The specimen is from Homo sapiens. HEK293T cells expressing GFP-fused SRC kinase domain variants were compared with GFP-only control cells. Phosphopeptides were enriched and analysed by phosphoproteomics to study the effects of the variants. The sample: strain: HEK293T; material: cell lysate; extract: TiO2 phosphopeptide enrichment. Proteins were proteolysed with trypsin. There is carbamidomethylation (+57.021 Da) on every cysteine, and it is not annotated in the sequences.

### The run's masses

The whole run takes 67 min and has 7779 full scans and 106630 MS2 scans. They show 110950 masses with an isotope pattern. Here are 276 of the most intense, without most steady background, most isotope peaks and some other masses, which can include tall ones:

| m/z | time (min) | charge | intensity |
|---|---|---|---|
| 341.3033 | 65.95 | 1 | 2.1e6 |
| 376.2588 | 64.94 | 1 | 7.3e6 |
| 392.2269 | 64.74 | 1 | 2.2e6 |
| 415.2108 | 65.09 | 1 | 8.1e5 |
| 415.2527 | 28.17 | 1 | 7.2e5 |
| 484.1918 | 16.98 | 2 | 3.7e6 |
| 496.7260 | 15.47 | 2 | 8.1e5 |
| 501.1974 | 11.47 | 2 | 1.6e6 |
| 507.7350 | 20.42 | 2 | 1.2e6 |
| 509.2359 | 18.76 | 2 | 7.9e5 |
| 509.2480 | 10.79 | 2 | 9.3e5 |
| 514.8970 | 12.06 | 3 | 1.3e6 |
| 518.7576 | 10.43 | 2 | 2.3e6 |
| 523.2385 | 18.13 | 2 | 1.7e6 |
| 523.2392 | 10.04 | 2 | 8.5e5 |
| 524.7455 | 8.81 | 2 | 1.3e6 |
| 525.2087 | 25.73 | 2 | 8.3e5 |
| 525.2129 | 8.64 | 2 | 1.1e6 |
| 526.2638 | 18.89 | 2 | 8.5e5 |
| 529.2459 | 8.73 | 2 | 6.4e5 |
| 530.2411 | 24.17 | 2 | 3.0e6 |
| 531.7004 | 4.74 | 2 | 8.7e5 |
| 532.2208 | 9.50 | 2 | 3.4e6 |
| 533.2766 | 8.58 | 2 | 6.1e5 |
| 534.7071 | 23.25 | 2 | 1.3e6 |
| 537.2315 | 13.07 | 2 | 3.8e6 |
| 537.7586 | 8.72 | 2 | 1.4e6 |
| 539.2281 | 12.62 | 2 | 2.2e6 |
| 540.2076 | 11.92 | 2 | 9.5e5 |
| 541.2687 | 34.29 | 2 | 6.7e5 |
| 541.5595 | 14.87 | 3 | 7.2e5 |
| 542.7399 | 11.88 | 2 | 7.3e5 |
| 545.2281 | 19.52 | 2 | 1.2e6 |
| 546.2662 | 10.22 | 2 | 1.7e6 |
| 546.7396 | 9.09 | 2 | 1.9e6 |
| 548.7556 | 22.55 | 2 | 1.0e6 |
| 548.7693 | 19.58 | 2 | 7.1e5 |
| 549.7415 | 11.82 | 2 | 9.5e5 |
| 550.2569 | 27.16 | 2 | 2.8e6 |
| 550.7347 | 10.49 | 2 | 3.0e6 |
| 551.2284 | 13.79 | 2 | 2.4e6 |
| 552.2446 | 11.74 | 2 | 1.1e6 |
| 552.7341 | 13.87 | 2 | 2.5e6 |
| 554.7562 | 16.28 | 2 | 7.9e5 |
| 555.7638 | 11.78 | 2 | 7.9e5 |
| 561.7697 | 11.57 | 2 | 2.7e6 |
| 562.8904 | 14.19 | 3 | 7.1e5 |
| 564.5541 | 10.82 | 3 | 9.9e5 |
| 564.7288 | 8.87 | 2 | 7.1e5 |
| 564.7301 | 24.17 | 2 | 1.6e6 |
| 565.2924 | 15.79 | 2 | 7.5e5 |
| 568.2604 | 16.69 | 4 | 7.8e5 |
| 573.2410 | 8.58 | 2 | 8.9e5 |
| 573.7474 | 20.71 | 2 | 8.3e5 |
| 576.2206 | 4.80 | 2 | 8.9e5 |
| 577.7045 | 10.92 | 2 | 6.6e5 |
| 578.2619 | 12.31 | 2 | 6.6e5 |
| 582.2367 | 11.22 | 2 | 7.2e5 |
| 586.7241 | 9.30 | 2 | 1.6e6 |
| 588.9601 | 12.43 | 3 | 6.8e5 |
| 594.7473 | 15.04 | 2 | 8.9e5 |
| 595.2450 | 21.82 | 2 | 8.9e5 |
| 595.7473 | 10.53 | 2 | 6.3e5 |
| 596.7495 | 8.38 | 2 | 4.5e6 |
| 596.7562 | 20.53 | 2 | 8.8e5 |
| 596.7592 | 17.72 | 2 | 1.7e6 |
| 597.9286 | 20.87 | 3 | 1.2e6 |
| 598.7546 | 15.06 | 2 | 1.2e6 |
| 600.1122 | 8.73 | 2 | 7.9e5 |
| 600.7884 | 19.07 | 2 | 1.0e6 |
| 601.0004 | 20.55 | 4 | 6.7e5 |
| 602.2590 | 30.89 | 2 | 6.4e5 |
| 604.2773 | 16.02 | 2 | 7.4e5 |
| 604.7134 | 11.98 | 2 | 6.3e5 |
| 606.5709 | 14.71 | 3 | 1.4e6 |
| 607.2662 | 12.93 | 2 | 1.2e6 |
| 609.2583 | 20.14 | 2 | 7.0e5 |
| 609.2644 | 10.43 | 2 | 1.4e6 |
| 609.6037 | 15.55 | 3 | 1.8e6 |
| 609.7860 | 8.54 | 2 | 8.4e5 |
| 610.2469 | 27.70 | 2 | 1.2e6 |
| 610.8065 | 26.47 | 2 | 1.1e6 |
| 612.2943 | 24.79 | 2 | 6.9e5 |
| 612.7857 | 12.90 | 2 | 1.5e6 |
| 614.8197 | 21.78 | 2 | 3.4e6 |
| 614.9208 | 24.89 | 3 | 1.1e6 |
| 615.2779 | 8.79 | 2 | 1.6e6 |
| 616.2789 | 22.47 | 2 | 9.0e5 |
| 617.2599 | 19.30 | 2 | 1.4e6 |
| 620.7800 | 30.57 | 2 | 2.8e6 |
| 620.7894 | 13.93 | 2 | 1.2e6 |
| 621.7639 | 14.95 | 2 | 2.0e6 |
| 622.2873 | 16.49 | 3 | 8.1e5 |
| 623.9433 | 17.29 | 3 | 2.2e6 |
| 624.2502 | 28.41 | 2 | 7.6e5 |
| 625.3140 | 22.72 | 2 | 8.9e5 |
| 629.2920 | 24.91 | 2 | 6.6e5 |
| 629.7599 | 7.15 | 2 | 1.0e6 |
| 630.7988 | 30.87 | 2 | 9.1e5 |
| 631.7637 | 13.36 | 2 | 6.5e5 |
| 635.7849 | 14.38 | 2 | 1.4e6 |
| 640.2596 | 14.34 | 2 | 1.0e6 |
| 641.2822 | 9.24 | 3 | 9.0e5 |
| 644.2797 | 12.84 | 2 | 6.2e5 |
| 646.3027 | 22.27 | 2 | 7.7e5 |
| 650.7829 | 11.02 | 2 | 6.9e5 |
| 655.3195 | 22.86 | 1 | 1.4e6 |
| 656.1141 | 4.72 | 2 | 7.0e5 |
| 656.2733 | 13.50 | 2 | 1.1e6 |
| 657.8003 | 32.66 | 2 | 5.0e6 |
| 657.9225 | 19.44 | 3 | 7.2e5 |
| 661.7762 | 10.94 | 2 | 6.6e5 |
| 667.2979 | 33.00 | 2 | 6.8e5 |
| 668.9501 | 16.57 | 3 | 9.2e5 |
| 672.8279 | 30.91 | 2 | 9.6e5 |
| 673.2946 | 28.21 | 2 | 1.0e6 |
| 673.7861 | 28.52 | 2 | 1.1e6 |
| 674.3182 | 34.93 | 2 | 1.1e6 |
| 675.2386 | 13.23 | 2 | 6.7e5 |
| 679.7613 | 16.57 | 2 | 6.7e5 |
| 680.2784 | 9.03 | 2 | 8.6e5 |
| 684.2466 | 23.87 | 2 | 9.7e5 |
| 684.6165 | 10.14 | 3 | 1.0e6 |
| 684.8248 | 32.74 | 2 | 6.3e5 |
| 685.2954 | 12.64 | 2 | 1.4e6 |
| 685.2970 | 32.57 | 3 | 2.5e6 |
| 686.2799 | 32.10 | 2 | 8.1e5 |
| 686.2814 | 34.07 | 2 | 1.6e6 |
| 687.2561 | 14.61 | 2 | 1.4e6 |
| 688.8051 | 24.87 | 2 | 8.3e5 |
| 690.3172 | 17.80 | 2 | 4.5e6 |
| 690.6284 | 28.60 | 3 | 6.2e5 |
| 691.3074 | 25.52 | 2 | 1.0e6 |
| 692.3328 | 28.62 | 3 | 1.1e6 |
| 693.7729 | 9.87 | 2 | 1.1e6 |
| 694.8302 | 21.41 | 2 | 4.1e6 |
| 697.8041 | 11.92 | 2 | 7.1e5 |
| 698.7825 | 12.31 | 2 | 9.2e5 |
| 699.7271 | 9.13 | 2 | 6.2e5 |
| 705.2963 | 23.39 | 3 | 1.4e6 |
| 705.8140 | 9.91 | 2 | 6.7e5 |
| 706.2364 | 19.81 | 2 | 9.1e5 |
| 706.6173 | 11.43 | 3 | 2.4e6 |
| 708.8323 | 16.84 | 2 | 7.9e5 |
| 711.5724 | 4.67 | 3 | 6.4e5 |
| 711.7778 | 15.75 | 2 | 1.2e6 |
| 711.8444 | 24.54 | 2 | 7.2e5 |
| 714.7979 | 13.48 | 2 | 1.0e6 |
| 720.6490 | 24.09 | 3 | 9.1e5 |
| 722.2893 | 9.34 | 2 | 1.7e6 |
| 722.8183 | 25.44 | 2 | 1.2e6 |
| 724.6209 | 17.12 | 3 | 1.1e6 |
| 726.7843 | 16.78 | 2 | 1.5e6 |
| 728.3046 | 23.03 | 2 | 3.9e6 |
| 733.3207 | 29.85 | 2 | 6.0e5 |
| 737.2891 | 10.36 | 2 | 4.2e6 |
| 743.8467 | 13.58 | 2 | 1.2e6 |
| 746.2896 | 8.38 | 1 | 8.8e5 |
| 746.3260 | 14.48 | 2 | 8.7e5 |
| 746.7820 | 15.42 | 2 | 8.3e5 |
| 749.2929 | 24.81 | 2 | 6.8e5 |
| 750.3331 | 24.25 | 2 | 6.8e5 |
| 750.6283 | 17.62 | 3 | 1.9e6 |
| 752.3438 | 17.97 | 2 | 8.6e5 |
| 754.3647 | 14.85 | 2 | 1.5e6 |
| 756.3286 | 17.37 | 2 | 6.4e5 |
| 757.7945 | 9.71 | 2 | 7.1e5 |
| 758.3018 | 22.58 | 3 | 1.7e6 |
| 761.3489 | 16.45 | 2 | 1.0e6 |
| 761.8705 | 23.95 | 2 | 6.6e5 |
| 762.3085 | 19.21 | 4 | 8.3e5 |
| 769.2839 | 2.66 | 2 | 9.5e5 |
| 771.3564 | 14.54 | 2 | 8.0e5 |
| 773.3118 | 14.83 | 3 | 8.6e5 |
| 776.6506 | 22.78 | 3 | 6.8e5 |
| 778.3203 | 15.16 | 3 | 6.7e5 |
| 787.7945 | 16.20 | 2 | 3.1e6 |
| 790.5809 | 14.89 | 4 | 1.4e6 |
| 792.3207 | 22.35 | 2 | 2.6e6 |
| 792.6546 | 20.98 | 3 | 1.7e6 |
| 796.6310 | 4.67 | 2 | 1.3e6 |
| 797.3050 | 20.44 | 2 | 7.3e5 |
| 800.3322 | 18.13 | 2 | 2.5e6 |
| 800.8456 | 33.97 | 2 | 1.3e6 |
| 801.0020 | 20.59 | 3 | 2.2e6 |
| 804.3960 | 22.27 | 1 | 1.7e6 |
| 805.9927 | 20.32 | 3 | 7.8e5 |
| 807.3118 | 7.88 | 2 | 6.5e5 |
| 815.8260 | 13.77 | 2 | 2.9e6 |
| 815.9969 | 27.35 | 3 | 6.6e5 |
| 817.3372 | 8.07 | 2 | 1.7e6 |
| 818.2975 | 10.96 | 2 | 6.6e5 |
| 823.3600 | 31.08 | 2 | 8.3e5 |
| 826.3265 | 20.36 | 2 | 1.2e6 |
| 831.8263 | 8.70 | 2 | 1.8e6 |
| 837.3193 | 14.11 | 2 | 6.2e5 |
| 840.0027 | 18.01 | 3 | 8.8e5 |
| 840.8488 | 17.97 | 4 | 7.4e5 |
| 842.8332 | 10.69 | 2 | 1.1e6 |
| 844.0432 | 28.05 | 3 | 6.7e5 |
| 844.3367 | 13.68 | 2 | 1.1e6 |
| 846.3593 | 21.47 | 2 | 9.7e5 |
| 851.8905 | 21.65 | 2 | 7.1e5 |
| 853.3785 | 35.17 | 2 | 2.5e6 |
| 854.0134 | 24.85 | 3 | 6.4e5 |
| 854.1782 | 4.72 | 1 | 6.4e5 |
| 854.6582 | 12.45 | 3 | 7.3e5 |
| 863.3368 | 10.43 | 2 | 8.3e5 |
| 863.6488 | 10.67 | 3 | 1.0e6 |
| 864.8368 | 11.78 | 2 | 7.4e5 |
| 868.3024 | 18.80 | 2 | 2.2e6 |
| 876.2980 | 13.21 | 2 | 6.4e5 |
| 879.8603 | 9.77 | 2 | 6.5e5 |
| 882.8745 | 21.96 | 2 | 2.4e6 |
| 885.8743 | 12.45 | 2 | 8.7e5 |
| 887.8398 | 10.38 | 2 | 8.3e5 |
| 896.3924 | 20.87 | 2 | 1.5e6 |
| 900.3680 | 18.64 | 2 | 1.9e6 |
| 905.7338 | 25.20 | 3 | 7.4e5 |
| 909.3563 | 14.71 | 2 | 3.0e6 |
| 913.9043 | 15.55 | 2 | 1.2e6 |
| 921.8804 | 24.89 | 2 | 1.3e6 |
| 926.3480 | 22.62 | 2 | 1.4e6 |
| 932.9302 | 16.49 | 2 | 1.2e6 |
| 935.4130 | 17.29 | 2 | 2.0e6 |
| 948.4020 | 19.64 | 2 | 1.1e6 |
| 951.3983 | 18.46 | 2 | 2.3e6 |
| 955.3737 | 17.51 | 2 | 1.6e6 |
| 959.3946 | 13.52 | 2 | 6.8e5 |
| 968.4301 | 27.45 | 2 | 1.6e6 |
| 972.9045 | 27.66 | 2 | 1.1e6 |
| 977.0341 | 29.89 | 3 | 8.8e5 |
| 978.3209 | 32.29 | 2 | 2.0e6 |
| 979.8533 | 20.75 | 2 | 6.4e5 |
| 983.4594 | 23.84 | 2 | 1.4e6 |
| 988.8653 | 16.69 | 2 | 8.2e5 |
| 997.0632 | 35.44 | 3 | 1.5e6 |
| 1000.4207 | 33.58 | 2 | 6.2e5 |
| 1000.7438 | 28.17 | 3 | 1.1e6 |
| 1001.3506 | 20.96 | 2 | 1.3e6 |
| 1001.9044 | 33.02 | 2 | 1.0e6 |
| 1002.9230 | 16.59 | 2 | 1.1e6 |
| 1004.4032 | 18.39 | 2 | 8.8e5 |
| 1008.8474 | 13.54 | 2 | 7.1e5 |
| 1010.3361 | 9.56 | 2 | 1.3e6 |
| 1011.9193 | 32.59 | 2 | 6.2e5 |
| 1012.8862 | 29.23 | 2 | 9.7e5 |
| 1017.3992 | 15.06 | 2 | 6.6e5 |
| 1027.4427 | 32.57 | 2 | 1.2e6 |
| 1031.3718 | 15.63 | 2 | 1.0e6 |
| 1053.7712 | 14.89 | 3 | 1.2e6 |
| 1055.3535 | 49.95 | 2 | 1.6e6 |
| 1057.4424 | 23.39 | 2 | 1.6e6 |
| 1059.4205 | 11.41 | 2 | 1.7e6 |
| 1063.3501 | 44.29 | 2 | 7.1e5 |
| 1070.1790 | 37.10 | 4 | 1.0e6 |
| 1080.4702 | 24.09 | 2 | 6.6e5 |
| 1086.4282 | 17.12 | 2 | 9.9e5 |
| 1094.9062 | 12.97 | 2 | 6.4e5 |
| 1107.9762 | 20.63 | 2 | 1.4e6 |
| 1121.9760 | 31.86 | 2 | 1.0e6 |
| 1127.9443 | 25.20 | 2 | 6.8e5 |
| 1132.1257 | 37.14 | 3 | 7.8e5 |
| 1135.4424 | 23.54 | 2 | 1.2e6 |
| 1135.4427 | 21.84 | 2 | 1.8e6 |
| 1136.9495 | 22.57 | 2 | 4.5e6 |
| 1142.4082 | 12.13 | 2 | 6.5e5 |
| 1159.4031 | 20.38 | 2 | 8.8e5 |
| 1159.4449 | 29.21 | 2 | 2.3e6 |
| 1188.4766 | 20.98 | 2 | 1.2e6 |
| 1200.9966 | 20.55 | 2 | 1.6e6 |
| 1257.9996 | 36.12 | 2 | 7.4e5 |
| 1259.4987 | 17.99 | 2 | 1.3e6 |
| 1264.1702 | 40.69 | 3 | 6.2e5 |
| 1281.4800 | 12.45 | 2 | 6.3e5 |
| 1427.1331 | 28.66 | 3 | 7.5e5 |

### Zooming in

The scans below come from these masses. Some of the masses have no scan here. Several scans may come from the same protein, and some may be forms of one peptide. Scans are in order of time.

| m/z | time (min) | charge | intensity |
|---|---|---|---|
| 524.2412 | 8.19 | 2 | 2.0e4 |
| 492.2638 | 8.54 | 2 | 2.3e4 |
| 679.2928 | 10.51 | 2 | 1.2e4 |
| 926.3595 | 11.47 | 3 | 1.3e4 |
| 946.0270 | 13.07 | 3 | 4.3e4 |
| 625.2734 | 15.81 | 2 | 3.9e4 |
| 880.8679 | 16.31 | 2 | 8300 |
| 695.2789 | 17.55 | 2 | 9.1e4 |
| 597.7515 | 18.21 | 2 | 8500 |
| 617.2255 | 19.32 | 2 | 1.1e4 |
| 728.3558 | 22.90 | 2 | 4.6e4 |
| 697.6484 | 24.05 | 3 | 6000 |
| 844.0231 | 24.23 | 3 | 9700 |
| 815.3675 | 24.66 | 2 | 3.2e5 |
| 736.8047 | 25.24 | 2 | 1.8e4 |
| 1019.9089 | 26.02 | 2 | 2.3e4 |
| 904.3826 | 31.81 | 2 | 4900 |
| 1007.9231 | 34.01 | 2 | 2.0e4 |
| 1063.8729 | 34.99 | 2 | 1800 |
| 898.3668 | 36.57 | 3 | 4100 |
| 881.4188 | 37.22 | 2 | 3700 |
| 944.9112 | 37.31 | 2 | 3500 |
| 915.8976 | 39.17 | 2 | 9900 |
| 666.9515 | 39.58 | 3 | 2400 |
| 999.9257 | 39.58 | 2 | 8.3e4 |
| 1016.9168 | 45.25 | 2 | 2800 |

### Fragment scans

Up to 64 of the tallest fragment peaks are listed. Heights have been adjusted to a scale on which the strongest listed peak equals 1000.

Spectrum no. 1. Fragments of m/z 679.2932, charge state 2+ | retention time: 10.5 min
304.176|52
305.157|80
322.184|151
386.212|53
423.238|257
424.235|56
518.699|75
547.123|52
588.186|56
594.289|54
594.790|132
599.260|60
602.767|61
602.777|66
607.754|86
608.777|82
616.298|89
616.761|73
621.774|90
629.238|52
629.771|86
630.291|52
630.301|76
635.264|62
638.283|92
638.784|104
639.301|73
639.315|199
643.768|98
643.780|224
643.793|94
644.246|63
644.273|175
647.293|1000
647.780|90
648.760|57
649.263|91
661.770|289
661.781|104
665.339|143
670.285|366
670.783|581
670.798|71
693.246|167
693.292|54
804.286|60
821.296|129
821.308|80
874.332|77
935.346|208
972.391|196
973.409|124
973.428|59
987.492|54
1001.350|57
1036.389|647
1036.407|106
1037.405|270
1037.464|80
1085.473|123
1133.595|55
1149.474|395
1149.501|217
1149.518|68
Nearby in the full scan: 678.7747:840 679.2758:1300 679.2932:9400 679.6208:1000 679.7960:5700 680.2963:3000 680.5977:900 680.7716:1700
Fragment ions: 693.25 (y4), 821.30 (y5), 935.35 (y6), 1036.39 (y7), 518.70 (y7^2), 1149.47 (y8), 643.77 (y9^2), 322.18 (b3), 423.24 (b4), 665.34 (b6), 386.21 (y3-64), 804.29 (y5-17), 972.39 (y7-64), 1085.47 (y8-64), 635.26 (y9-17^2), 304.18 (b3-18), 1037.41 (b8-18), 630.30 (prec-98^2), 647.29 (prec-64^2), 670.29 (prec-18^2), 670.78 (prec-17^2)
Peptide: AHLTNQY[Phospho]M[Oxidation]QR, 99%

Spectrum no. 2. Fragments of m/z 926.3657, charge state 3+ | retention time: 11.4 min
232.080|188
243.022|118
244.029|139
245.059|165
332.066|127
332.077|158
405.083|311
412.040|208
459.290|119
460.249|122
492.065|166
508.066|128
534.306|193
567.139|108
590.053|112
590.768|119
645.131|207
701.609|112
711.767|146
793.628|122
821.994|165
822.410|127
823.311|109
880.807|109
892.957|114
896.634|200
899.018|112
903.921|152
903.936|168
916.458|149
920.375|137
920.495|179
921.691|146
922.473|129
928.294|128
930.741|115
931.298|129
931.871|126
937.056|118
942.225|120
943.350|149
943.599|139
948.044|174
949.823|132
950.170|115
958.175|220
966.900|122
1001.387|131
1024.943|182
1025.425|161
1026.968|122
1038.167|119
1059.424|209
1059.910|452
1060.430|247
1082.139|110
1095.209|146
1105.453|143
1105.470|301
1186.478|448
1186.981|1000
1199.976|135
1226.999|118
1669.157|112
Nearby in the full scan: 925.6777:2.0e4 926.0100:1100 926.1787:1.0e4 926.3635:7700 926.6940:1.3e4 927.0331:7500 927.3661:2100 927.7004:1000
Fragment ions: 459.29 (y4), 460.25 (y8^2), 880.81 (b16-98^2), 920.38 (prec-18^3)
Peptide: DRPHAS[Phospho]GT[Phospho]DGDESEEDPPEHKPSK, 25%; alternatively DRPHAS[Phospho]GTDGDES[Phospho]EEDPPEHKPSK, 25%; alternatively DRPHASGT[Phospho]DGDES[Phospho]EEDPPEHKPSK, 10%
The site of the modification is ambiguous.

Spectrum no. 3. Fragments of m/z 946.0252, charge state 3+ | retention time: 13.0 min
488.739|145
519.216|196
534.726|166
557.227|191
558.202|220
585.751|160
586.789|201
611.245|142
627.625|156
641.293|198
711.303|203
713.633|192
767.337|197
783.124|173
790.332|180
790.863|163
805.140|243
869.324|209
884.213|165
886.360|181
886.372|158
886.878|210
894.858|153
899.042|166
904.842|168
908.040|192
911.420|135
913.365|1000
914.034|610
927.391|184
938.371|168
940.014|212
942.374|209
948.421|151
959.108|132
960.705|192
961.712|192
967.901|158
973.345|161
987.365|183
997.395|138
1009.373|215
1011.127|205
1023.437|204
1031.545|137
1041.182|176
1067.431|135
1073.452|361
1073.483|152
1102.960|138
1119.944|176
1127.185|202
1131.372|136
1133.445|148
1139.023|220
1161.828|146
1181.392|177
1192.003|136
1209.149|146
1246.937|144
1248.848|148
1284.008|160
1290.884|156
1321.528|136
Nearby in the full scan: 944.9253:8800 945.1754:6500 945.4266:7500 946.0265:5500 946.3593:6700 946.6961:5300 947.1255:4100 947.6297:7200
Fragment ions: 585.75 (b10^2), 869.32 (b15^2), 611.25 (b5-18), 1246.94 (b22-98^2), 913.37 (prec-98^3), 940.01 (prec-18^3)
Peptide: NDRDQHTDSTQSANS[Phospho]S[Phospho]PDEDTEVK, 35%; alternatively NDRDQHTDSTQS[Phospho]ANSS[Phospho]PDEDTEVK, 10%
The site of the modification is ambiguous.

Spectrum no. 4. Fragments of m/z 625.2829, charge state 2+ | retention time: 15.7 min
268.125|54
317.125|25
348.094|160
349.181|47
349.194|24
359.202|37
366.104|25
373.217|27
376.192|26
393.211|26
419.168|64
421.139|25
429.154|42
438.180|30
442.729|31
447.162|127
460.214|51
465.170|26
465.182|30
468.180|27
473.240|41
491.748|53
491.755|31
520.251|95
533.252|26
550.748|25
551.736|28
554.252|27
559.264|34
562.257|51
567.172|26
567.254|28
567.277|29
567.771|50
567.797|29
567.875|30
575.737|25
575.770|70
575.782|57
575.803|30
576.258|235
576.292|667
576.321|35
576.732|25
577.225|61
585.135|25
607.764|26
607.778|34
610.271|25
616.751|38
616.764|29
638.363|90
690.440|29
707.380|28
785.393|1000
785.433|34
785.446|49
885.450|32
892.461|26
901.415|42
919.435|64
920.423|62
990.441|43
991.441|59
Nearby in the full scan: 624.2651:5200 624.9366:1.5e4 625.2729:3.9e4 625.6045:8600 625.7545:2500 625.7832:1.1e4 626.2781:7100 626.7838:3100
Fragment ions: 359.20 (y3), 473.24 (y4), 785.39 (y7), 442.73 (y8^2), 366.10 (b3), 465.17 (b4), 268.13 (b3-98), 348.09 (b3-18), 447.16 (b4-18), 576.29 (prec-98^2), 616.76 (prec-17^2)
Peptide: S[Phospho]PTVPSQNPSR, 90%

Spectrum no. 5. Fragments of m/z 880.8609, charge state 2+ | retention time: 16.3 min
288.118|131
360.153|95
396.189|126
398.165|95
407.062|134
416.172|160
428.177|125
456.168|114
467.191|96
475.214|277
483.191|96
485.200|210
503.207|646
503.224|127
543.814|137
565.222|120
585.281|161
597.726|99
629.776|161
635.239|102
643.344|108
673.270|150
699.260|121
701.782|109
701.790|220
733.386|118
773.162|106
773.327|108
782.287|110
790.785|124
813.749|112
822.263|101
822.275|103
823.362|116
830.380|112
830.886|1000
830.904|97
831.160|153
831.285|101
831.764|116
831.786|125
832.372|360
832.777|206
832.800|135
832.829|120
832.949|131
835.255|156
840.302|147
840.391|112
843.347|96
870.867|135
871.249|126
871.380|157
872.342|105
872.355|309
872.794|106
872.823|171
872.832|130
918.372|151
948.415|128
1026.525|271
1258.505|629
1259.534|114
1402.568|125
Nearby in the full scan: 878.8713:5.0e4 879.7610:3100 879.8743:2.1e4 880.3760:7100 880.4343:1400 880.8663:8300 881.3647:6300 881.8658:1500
Fragment ions: 673.27 (y5), 918.37 (y8), 1258.51 (y11), 1402.57 (y13), 701.78 (y13^2), 288.12 (b3), 416.17 (b5), 503.21 (b6), 843.35 (b9), 398.17 (b5-18), 485.20 (b6-18), 475.21 (a6), 872.34 (prec-17^2), 428.18 (int SPDQ)
Peptide: SEAAGSPDQGSTY[Phospho]SPAR, 80%; alternatively SEAAGSPDQGSTYS[Phospho]PAR, 10%
The site of the modification is ambiguous.

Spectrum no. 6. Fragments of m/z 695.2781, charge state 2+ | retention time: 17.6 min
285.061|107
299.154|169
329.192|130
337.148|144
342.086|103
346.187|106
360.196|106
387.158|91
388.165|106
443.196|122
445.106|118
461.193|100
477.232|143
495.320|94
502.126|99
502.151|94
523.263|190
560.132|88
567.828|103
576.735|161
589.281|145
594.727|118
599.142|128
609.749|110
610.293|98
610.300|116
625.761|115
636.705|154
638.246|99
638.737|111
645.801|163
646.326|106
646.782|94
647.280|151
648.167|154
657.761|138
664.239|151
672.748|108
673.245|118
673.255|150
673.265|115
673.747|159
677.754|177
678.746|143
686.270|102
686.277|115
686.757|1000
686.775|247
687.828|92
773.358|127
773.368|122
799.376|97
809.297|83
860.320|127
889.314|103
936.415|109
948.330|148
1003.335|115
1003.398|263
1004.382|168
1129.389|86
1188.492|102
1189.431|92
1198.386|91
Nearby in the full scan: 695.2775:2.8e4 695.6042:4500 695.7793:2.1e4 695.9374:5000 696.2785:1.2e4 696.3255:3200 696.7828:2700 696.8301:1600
Fragment ions: 477.23 (y4), 1003.40 (y7), 387.16 (b3), 1129.39 (b8), 889.31 (y6-17), 686.27 (prec-18^2), 686.76 (prec-17^2)
Peptide: RDDPY[Phospho]WSENK, 65%; alternatively RDDPYWS[Phospho]ENK, 25%
The site of the modification is ambiguous.

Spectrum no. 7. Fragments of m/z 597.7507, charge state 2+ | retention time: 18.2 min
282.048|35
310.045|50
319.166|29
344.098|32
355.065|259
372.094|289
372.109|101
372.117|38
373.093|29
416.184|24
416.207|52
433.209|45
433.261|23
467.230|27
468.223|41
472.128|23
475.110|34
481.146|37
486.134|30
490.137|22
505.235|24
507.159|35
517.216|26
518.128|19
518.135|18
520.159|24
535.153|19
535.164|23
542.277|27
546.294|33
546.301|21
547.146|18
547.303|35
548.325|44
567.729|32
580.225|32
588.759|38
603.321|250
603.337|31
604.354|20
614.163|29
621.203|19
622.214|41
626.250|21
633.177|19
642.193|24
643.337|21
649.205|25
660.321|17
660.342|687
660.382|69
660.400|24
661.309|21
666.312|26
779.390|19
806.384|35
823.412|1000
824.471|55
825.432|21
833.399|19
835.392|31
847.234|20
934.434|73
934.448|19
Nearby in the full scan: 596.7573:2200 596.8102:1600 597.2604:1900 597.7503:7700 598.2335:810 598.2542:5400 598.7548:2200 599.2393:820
Fragment ions: 433.21 (y4), 546.30 (y5), 603.32 (y6), 660.34 (y7), 823.41 (y8), 372.09 (b2), 535.16 (b3), 649.21 (b5), 416.18 (y4-17), 806.38 (y8-17), 934.43 (y9-17), 467.23 (y9-18^2), 355.07 (b2-17), 518.14 (b3-17), 344.10 (a2), 507.16 (a3)
Peptide: Y[Phospho]QYGGLNSGR, 99%

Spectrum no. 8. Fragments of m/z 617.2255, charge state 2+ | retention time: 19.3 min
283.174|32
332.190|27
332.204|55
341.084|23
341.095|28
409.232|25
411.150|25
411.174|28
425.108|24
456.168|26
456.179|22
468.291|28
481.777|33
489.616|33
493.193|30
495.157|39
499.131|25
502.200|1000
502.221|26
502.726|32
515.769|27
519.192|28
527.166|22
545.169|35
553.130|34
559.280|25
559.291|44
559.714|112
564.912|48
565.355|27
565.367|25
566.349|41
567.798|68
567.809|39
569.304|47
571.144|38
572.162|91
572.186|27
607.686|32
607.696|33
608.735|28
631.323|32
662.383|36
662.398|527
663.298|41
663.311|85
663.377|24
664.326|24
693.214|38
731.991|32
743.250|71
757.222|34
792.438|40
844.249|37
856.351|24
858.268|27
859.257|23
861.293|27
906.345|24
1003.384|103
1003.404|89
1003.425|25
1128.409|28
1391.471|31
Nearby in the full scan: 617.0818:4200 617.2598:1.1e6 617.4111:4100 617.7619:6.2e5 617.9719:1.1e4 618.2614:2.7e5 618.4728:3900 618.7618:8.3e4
Fragment ions: 663.31 (y5), 906.35 (y6), 1003.38 (y7), 502.20 (y7^2), 559.71 (y8^2), 571.14 (b4), 757.22 (b5), 844.25 (b6), 493.19 (y7-18^2), 553.13 (b4-18), 527.17 (int PY[Phospho]W)
Peptide: DDPY[Phospho]WSENK, 99%

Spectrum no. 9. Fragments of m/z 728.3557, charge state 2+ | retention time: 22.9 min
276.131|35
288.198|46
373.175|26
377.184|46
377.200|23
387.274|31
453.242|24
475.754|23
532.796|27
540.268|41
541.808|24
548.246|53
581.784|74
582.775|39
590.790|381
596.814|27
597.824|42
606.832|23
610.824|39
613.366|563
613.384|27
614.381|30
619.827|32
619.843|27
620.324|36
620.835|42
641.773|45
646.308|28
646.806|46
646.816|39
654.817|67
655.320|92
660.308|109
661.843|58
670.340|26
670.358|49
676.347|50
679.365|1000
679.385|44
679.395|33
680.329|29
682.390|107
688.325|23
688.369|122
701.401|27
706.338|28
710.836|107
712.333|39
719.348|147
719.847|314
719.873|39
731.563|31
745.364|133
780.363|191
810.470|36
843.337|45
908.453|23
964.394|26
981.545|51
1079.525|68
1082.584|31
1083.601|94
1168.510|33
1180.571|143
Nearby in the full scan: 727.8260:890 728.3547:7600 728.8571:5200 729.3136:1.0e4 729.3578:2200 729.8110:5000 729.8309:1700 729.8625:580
Fragment ions: 288.20 (y2), 387.27 (y3), 613.37 (y5), 780.36 (y6), 908.45 (y7), 1079.53 (y9), 540.27 (y9^2), 1180.57 (y10), 590.79 (y10^2), 654.82 (y11^2), 276.13 (b2), 377.18 (b3), 548.25 (b5), 676.35 (b6), 843.34 (b7), 1168.51 (b10), 682.39 (y6-98), 810.47 (y7-98), 981.55 (y9-98), 1082.58 (y10-98), 541.81 (y10-98^2), 581.78 (y10-18^2), 646.31 (y11-17^2), 745.36 (b7-98), 679.37 (prec-98^2), 719.35 (prec-18^2), 719.85 (prec-17^2), 655.32 (y11^2 isotope)
Peptide: FQTGNKS[Phospho]PEVLR, 99%

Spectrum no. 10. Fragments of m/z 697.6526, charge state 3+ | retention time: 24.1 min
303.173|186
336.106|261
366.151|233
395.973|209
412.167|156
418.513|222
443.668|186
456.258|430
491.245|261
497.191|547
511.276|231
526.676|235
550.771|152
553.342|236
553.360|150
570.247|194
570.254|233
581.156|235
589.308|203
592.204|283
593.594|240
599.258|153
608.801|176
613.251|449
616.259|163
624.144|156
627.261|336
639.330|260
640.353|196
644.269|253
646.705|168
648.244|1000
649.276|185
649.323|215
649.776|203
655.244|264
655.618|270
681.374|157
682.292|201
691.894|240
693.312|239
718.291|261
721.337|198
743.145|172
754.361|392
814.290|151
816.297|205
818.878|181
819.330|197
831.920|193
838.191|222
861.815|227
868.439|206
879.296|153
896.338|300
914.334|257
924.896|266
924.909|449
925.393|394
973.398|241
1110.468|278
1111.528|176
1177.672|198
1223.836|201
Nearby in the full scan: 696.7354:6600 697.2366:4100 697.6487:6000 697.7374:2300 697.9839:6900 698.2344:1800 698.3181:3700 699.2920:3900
Fragment ions: 303.17 (y2), 511.28 (y4), 639.33 (y6), 754.36 (y7), 491.25 (y9^2), 589.31 (y11^2), 924.90 (y16^2), 570.25 (b5), 914.33 (b7), 1110.47 (b9), 973.40 (y17-17^2), 497.19 (b8-18^2), 718.29 (b12-17^2), 925.39 (y16^2 isotope)
Peptide: KNPDDY[Phospho]TPVNIDGAHAQR, 85%

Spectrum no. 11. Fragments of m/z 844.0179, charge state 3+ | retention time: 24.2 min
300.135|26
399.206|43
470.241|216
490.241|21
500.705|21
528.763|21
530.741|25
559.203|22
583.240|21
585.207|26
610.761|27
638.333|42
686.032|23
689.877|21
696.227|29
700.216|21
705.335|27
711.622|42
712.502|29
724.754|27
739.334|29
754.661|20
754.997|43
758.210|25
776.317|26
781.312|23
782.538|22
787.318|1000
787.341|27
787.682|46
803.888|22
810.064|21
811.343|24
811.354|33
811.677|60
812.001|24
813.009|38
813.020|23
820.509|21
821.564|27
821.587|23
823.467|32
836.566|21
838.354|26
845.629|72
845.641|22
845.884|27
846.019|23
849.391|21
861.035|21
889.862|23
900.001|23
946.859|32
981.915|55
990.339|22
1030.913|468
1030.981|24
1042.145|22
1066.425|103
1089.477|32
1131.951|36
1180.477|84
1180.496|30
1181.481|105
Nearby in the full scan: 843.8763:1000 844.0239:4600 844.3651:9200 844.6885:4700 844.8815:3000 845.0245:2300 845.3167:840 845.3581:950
Fragment ions: 500.71 (y8^2), 946.86 (y17^2), 1030.91 (y19^2), 1066.43 (y20^2), 1131.95 (y21^2), 1180.48 (y22^2), 787.32 (y22^3), 399.21 (b4), 470.24 (b5), 638.33 (b7), 981.92 (y19-98^2), 811.35 (prec-98^3), 838.35 (prec-17^3)
Peptide: AVPMAPAPAS[Phospho]PGSSNDSSARS[Phospho]QER, 20%; alternatively AVPMAPAPAS[Phospho]PGSSNDS[Phospho]SARSQER, 15%; alternatively AVPMAPAPAS[Phospho]PGSSNDSS[Phospho]ARSQER, 15%; alternatively AVPMAPAPAS[Phospho]PGSS[Phospho]NDSSARSQER, 5%
The site of the modification is ambiguous.

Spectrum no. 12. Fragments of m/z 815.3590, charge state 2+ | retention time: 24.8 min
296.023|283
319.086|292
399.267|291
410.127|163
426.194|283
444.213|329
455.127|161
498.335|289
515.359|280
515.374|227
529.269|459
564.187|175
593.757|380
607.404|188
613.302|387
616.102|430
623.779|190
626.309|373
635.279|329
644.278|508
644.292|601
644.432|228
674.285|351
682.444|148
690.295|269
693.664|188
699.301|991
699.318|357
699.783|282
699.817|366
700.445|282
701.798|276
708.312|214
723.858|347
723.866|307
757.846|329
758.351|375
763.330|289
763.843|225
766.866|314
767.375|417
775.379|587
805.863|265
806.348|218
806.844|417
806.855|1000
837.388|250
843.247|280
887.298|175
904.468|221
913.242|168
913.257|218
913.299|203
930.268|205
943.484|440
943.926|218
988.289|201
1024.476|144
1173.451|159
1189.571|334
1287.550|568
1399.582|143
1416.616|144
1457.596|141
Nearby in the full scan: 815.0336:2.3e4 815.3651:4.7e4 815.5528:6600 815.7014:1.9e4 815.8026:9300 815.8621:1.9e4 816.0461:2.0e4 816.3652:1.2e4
Fragment ions: 515.36 (y4), 700.45 (y6), 943.48 (y7), 593.76 (y8^2), 1287.55 (y9), 644.28 (y9^2), 708.31 (y10^2), 757.85 (y11^2), 444.21 (b4), 930.27 (b6), 399.27 (y3-17), 498.34 (y4-17), 635.28 (y9-18^2), 699.30 (y10-18^2), 699.78 (y10-17^2), 426.19 (b4-18), 913.24 (b6-17), 806.35 (prec-18^2), 806.84 (prec-17^2), 758.35 (y11^2 isotope)
Peptide: DVQTY[Phospho]Y[Phospho]GQVLKR, 98%

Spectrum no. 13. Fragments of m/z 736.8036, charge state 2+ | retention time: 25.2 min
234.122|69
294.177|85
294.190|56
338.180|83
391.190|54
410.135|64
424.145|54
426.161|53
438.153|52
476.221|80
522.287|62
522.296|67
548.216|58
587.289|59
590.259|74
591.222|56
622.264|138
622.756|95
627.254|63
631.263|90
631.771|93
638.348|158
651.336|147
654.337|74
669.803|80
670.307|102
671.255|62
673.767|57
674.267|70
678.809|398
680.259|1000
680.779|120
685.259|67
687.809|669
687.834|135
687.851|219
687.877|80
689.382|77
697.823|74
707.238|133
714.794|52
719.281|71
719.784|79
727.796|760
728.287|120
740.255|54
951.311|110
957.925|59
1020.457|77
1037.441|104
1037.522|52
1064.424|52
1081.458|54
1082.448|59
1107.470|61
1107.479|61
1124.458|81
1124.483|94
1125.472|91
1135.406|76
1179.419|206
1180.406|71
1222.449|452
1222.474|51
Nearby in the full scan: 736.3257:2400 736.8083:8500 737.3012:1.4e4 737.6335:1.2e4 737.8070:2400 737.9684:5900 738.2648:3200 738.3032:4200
Fragment ions: 294.18 (y2), 522.30 (y4), 651.34 (y5), 1135.41 (y9), 1222.45 (y10), 680.26 (y11^2), 338.18 (b3), 707.24 (b6), 951.31 (b8), 1179.42 (b10), 1037.44 (y9-98), 1124.48 (y10-98), 631.26 (y11-98^2), 671.26 (y11-18^2), 1081.46 (b10-98), 687.81 (prec-98^2), 727.80 (prec-18^2), 728.29 (prec-17^2)
Peptide: IHSS[Phospho]SDDEIDFK, 50%; alternatively IHSSS[Phospho]DDEIDFK, 45%
The site of the modification is ambiguous.

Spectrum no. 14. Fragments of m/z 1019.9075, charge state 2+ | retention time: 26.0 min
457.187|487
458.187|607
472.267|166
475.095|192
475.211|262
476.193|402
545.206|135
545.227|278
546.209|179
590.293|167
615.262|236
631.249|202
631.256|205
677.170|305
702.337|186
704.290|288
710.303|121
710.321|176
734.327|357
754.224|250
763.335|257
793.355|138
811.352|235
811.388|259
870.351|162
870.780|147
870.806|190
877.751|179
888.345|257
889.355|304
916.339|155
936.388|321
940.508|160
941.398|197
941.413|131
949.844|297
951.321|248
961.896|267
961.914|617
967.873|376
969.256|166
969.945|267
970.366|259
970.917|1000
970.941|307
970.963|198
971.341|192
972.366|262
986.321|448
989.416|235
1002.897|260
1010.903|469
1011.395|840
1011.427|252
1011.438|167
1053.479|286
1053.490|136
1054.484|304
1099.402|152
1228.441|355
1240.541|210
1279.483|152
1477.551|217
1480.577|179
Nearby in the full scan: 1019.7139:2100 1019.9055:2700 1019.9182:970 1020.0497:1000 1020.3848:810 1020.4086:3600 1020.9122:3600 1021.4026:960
Fragment ions: 710.30 (y5), 811.35 (y6), 1053.48 (y8), 986.32 (b9), 1099.40 (b10), 1228.44 (b11), 457.19 (b4-18), 631.25 (b6-98), 888.35 (b9-98), 970.92 (prec-98^2), 1010.90 (prec-18^2), 1054.48 (y8 isotope)
Peptide: CQSVSS[Phospho]AGELETENYER, 45%; alternatively CQSVS[Phospho]SAGELETENYER, 35%; alternatively CQS[Phospho]VSSAGELETENYER, 10%
The site of the modification is ambiguous.

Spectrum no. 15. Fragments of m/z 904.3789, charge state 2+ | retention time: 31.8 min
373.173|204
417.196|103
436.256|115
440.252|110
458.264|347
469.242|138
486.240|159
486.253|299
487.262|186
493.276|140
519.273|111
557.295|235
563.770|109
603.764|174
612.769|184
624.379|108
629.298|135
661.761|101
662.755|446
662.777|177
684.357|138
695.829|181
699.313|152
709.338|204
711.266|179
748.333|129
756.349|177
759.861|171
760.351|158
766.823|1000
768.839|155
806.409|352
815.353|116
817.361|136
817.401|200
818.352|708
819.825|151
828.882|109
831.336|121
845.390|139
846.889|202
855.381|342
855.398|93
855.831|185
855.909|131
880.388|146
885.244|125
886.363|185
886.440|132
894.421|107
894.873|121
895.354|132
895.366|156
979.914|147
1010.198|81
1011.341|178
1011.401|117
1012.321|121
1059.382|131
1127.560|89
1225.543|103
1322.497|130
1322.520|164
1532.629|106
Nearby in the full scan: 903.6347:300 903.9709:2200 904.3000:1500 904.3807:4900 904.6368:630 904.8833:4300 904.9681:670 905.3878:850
Fragment ions: 1322.50 (y11), 661.76 (y11^2), 1532.63 (y13), 766.82 (y13^2), 817.36 (y14^2), 373.17 (b4), 486.25 (b5), 684.36 (b7), 612.77 (y11-98^2), 458.26 (a5), 855.40 (prec-98^2), 895.37 (prec-18^2)
Peptide: SSTPLPTIS[Phospho]S[Phospho]SAENTR, 25%; alternatively SSTPLPTIS[Phospho]SS[Phospho]AENTR, 20%; alternatively SSTPLPTIS[Phospho]SSAENT[Phospho]R, 15%; alternatively SSTPLPTISS[Phospho]S[Phospho]AENTR, 5%
The site of the modification is ambiguous.

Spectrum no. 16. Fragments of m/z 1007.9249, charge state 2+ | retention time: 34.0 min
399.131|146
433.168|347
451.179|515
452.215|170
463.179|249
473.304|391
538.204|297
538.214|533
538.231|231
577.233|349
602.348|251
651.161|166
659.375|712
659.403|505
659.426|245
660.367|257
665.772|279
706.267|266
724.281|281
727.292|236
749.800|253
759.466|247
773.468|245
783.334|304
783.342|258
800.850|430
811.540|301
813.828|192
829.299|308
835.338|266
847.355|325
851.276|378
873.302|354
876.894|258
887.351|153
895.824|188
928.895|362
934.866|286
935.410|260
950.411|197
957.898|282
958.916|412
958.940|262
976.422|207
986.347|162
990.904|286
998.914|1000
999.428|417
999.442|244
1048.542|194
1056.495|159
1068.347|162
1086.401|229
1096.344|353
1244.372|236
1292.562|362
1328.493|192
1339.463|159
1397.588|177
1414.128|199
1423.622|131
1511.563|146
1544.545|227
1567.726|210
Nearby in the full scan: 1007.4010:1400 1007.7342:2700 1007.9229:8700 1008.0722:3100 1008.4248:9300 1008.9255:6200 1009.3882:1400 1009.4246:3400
Fragment ions: 473.30 (y5), 602.35 (y6), 659.38 (y7), 1048.54 (y10), 847.36 (y15^2), 928.90 (y16^2), 451.18 (b4), 538.21 (b5), 724.28 (b7), 1096.34 (b9), 433.17 (b4-18), 577.23 (b6-18), 706.27 (b7-18), 958.94 (prec-98^2), 998.91 (prec-18^2)
Peptide: TGYESGEY[Phospho]EM[Oxidation]LGEGLGVK, 98%

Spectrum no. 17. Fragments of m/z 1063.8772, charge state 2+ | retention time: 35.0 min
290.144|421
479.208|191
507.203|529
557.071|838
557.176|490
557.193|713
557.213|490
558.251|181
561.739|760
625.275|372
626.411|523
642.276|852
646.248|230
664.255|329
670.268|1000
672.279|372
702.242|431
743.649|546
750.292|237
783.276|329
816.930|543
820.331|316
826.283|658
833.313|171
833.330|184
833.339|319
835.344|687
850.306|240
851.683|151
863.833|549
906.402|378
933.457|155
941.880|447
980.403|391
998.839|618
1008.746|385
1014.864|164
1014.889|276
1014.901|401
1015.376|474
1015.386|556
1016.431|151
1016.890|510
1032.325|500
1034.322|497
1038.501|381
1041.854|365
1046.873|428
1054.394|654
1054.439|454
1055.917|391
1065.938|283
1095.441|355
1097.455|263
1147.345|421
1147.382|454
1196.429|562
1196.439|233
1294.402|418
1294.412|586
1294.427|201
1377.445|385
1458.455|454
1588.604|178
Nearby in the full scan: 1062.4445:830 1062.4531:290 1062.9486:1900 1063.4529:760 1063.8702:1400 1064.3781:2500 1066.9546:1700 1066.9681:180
Fragment ions: 290.14 (y2), 750.29 (y6), 1032.33 (y8), 1147.35 (y9), 1294.41 (y10), 557.19 (b4), 670.27 (b5), 833.34 (b6), 980.40 (b7), 1095.44 (b8), 1377.45 (b10), 1196.44 (y10-98), 642.28 (a5), 1014.89 (prec-98^2), 1015.39 (prec-98^2 isotope)
Peptide: YYDDIYFDS[Phospho]DSEDEDR, 80%; alternatively YYDDIYFDSDS[Phospho]EDEDR, 10%
The site of the modification is ambiguous.

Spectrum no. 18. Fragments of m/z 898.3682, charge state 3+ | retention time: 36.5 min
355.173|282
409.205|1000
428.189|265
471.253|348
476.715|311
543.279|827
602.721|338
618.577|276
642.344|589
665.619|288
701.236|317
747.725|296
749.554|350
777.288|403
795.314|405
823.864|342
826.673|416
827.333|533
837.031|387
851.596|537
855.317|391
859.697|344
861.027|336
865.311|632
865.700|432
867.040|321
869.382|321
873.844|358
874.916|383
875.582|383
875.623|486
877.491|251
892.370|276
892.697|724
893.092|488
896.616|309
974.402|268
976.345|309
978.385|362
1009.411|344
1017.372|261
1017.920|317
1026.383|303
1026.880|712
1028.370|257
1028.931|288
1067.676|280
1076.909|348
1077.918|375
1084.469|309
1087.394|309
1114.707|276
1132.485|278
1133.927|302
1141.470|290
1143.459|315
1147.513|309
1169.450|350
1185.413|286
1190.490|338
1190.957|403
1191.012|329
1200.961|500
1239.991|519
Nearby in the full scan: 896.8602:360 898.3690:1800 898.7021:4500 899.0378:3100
Fragment ions: 409.21 (y3), 1026.38 (y16^2), 826.67 (y20^3), 543.28 (b5), 642.34 (b6), 602.72 (y10-98^2), 1017.37 (y16-18^2), 1190.49 (y20-98^2), 1133.93 (b19-18^2), 865.70 (prec-98^3), 892.37 (prec-18^3), 892.70 (prec-17^3), 1026.88 (y16^2 isotope)
Peptide: NTVDLVTTCHIHS[Phospho]SS[Phospho]DDEIDFK, 20%; alternatively NTVDLVTTCHIHS[Phospho]S[Phospho]SDDEIDFK, 15%; alternatively NTVDLVTTCHIHSS[Phospho]S[Phospho]DDEIDFK, 15%
The site of the modification is ambiguous.

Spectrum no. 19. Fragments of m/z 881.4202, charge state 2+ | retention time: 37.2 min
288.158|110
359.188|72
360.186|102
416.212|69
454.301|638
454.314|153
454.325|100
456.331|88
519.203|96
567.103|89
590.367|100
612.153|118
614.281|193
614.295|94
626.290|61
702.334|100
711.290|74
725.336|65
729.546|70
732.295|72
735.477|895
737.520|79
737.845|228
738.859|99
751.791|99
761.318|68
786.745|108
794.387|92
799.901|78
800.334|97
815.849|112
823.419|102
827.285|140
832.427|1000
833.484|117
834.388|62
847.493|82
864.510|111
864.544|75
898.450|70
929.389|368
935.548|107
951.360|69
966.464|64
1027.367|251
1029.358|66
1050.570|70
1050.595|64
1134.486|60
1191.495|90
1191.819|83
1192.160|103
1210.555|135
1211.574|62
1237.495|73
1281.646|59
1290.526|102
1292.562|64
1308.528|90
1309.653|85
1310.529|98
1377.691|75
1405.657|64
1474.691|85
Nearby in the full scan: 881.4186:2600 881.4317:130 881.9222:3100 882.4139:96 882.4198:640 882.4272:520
Fragment ions: 454.30 (y4), 735.48 (y7), 864.51 (y8), 935.55 (y9), 1050.60 (y10), 702.33 (y13^2), 1474.69 (y14), 737.85 (y14^2), 794.39 (y15^2), 288.16 (b3), 359.19 (b4), 416.21 (b5), 827.29 (b8), 1027.37 (b10), 1237.50 (b12), 1308.53 (b13), 847.49 (y8-17), 614.28 (b7-98), 800.33 (b9-98), 929.39 (b10-98), 1210.56 (b13-98), 1290.53 (b13-18), 832.43 (prec-98^2)
Peptide: SSIAGS[Phospho]EDAEPLAPPIK, 99%

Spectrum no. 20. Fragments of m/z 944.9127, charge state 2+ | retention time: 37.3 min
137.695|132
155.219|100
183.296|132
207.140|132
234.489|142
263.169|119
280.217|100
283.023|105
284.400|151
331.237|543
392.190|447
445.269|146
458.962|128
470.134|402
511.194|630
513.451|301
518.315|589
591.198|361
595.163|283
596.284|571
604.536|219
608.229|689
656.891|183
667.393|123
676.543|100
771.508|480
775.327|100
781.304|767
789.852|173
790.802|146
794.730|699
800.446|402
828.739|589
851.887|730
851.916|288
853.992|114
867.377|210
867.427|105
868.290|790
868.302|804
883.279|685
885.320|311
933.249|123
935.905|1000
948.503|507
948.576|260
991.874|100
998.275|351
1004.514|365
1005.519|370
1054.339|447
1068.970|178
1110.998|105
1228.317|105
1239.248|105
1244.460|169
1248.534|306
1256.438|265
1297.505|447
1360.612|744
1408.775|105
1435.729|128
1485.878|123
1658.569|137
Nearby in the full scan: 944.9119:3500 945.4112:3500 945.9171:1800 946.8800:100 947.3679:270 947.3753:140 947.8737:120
Fragment ions: 331.24 (y3), 1004.51 (y9), 851.89 (y15^2), 885.32 (b8), 800.45 (y7-18), 511.19 (b6-18), 868.29 (b8-17), 935.91 (prec-18^2), 1005.52 (y9 isotope)
Peptide: EGGGNNLY[Phospho]GEEMVQALK, 90%

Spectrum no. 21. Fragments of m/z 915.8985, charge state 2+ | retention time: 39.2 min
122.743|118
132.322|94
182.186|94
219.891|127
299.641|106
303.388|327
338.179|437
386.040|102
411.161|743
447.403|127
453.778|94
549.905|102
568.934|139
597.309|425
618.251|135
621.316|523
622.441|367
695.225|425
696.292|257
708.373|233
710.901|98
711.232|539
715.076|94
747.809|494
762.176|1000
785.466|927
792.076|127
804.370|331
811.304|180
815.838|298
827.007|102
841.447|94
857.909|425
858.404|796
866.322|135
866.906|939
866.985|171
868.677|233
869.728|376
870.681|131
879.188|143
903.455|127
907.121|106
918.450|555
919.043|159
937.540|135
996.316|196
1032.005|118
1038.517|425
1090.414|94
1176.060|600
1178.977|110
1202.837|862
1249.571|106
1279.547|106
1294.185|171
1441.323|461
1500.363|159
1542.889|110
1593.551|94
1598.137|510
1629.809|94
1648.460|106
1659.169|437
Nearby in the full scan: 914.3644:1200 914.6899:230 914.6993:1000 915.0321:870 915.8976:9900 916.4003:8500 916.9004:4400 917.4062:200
Fragment ions: 411.16 (y3), 696.29 (y6), 815.84 (y13^2), 338.18 (b3), 621.32 (b5), 866.91 (prec-98^2)
Peptide: SLHPWY[Phospho]GITPTSS[Phospho]PK, 35%; alternatively SLHPWYGIT[Phospho]PTSS[Phospho]PK, 30%; alternatively SLHPWY[Phospho]GITPTS[Phospho]SPK, 5%; alternatively SLHPWYGIT[Phospho]PTS[Phospho]SPK, 5%
The site of the modification is ambiguous.

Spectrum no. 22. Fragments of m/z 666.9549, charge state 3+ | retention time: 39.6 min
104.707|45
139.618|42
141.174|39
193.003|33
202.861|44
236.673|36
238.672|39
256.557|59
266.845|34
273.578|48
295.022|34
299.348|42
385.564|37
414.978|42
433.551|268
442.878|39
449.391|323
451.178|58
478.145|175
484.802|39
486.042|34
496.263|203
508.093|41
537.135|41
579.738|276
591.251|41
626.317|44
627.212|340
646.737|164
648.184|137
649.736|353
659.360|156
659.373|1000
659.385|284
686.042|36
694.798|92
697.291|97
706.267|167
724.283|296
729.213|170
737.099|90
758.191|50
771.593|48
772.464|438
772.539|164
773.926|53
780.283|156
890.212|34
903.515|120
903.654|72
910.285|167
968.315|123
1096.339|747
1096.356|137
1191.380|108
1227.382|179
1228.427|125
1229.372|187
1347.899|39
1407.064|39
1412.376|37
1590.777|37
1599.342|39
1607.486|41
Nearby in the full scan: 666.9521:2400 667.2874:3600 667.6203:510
Against scan 16, the neutral mass is about 15.99 Da lighter. Recurring here: that scan's b4, b7, b9 and y7.
Fragment ions: 659.37 (y7), 772.46 (y8), 903.52 (y9), 451.18 (b4), 724.28 (b7), 1096.36 (b9), 1227.38 (b10), 706.27 (b7-18)
Peptide: TGYESGEY[Phospho]EMLGEGLGVK, 90%

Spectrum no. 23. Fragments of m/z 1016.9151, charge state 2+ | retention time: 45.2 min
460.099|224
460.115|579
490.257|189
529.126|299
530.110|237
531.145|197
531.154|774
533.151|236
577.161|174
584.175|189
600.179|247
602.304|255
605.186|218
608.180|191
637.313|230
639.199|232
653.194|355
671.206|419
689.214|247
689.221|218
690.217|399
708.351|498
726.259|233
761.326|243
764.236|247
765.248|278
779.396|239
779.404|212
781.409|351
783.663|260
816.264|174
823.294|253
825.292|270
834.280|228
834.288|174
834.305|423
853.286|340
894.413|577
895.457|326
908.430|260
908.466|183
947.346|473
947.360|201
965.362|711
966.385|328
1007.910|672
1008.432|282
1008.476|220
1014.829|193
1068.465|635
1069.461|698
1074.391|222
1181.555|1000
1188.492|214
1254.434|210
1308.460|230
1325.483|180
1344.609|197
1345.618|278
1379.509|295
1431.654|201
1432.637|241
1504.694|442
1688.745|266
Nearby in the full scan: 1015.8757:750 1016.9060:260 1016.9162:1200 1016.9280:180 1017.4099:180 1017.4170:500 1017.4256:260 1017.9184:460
Fragment ions: 490.26 (y4), 637.31 (y5), 708.35 (y6), 779.40 (y7), 908.43 (y8), 1068.47 (y9), 1181.56 (y10), 1344.61 (y11), 1431.65 (y12), 1688.75 (y15), 966.39 (y16^2), 460.12 (b3), 531.15 (b4), 689.22 (b6), 965.36 (b8), 1254.43 (b10), 1325.48 (b11), 584.18 (b5-18), 671.21 (b6-18), 834.28 (b7-18), 947.36 (b8-18), 1007.91 (prec-18^2), 1069.46 (y9 isotope), 1345.62 (y11 isotope)
Peptide: TY[Phospho]DAASYICEAAFDEVK, 99%

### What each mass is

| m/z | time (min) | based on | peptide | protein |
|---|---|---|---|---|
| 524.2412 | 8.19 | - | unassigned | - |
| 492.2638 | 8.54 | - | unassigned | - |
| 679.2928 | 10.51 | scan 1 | AHLTNQY[Phospho]M[Oxidation]QR | PABPC1 (or a close relative) |
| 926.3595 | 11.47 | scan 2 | DRPHAS[Phospho]GT[Phospho]DGDESEEDPPEHKPSK (only a guess) | TGS1, if the peptide is right |
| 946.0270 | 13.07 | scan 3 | NDRDQHTDSTQSANS[Phospho]S[Phospho]PDEDTEVK (only a guess) | KMT2A, if the peptide is right |
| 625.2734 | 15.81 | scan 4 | S[Phospho]PTVPSQNPSR | KMT2A |
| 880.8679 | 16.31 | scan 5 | SEAAGSPDQGSTY[Phospho]SPAR (site uncertain) | CLCC1 |
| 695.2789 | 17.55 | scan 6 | RDDPY[Phospho]WSENK (site uncertain) | SLTM |
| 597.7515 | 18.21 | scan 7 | Y[Phospho]QYGGLNSGR | PPP1CB |
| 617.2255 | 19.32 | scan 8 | DDPY[Phospho]WSENK | SLTM |
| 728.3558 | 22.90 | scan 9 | FQTGNKS[Phospho]PEVLR | CLCC1 |
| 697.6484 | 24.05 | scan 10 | KNPDDY[Phospho]TPVNIDGAHAQR | VCPIP1 |
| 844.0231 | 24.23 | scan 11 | AVPMAPAPAS[Phospho]PGSSNDSSARS[Phospho]QER (only a guess) | MAP1S, if the peptide is right |
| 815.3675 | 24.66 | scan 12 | DVQTY[Phospho]Y[Phospho]GQVLKR | AS3MT |
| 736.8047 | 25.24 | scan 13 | IHSS[Phospho]SDDEIDFK (site uncertain) | PPP6R3 |
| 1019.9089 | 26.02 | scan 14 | CQSVSS[Phospho]AGELETENYER (site uncertain) | TGS1 |
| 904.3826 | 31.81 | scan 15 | SSTPLPTIS[Phospho]S[Phospho]SAENTR (only a guess) | TMPO, if the peptide is right |
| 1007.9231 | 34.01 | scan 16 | TGYESGEY[Phospho]EM[Oxidation]LGEGLGVK | DCTN2 |
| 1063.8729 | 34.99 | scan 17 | YYDDIYFDS[Phospho]DSEDEDR (site uncertain) | EAPP |
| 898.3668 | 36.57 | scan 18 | NTVDLVTTCHIHS[Phospho]SS[Phospho]DDEIDFK (only a guess) | PPP6R3, if the peptide is right |
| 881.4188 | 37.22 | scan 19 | SSIAGS[Phospho]EDAEPLAPPIK | KMT2A |
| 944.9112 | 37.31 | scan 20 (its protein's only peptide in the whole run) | EGGGNNLY[Phospho]GEEMVQALK | GSS (rests on one peptide) |
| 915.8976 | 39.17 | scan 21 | SLHPWY[Phospho]GITPTSS[Phospho]PK (only a guess) | MICALL1, if the peptide is right |
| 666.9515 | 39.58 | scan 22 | TGYESGEY[Phospho]EMLGEGLGVK | DCTN2 |
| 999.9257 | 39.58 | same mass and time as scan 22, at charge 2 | TGYESGEY[Phospho]EMLGEGLGVK | DCTN2 |
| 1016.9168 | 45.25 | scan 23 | TY[Phospho]DAASYICEAAFDEVK | TMPO |

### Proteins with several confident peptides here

- Scans 4 and 19: 2 peptides of Histone-lysine N-methyltransferase 2A (KMT2A, Q03164). These scans cover residues 1114-1130 and 2938-2948 of its 3969 residues. Scan 3 may belong here too.
- Scans 5 and 9: 2 peptides of Chloride channel CLIC-like protein 1 (CLCC1, Q96S66). These scans cover residues 432-443 and 519-535 of its 551 residues.
- Scans 6 and 8: 2 peptides of SAFB-like transcription modulator (SLTM, Q9NWH9). These scans cover residues 736-745 of its 1034 residues.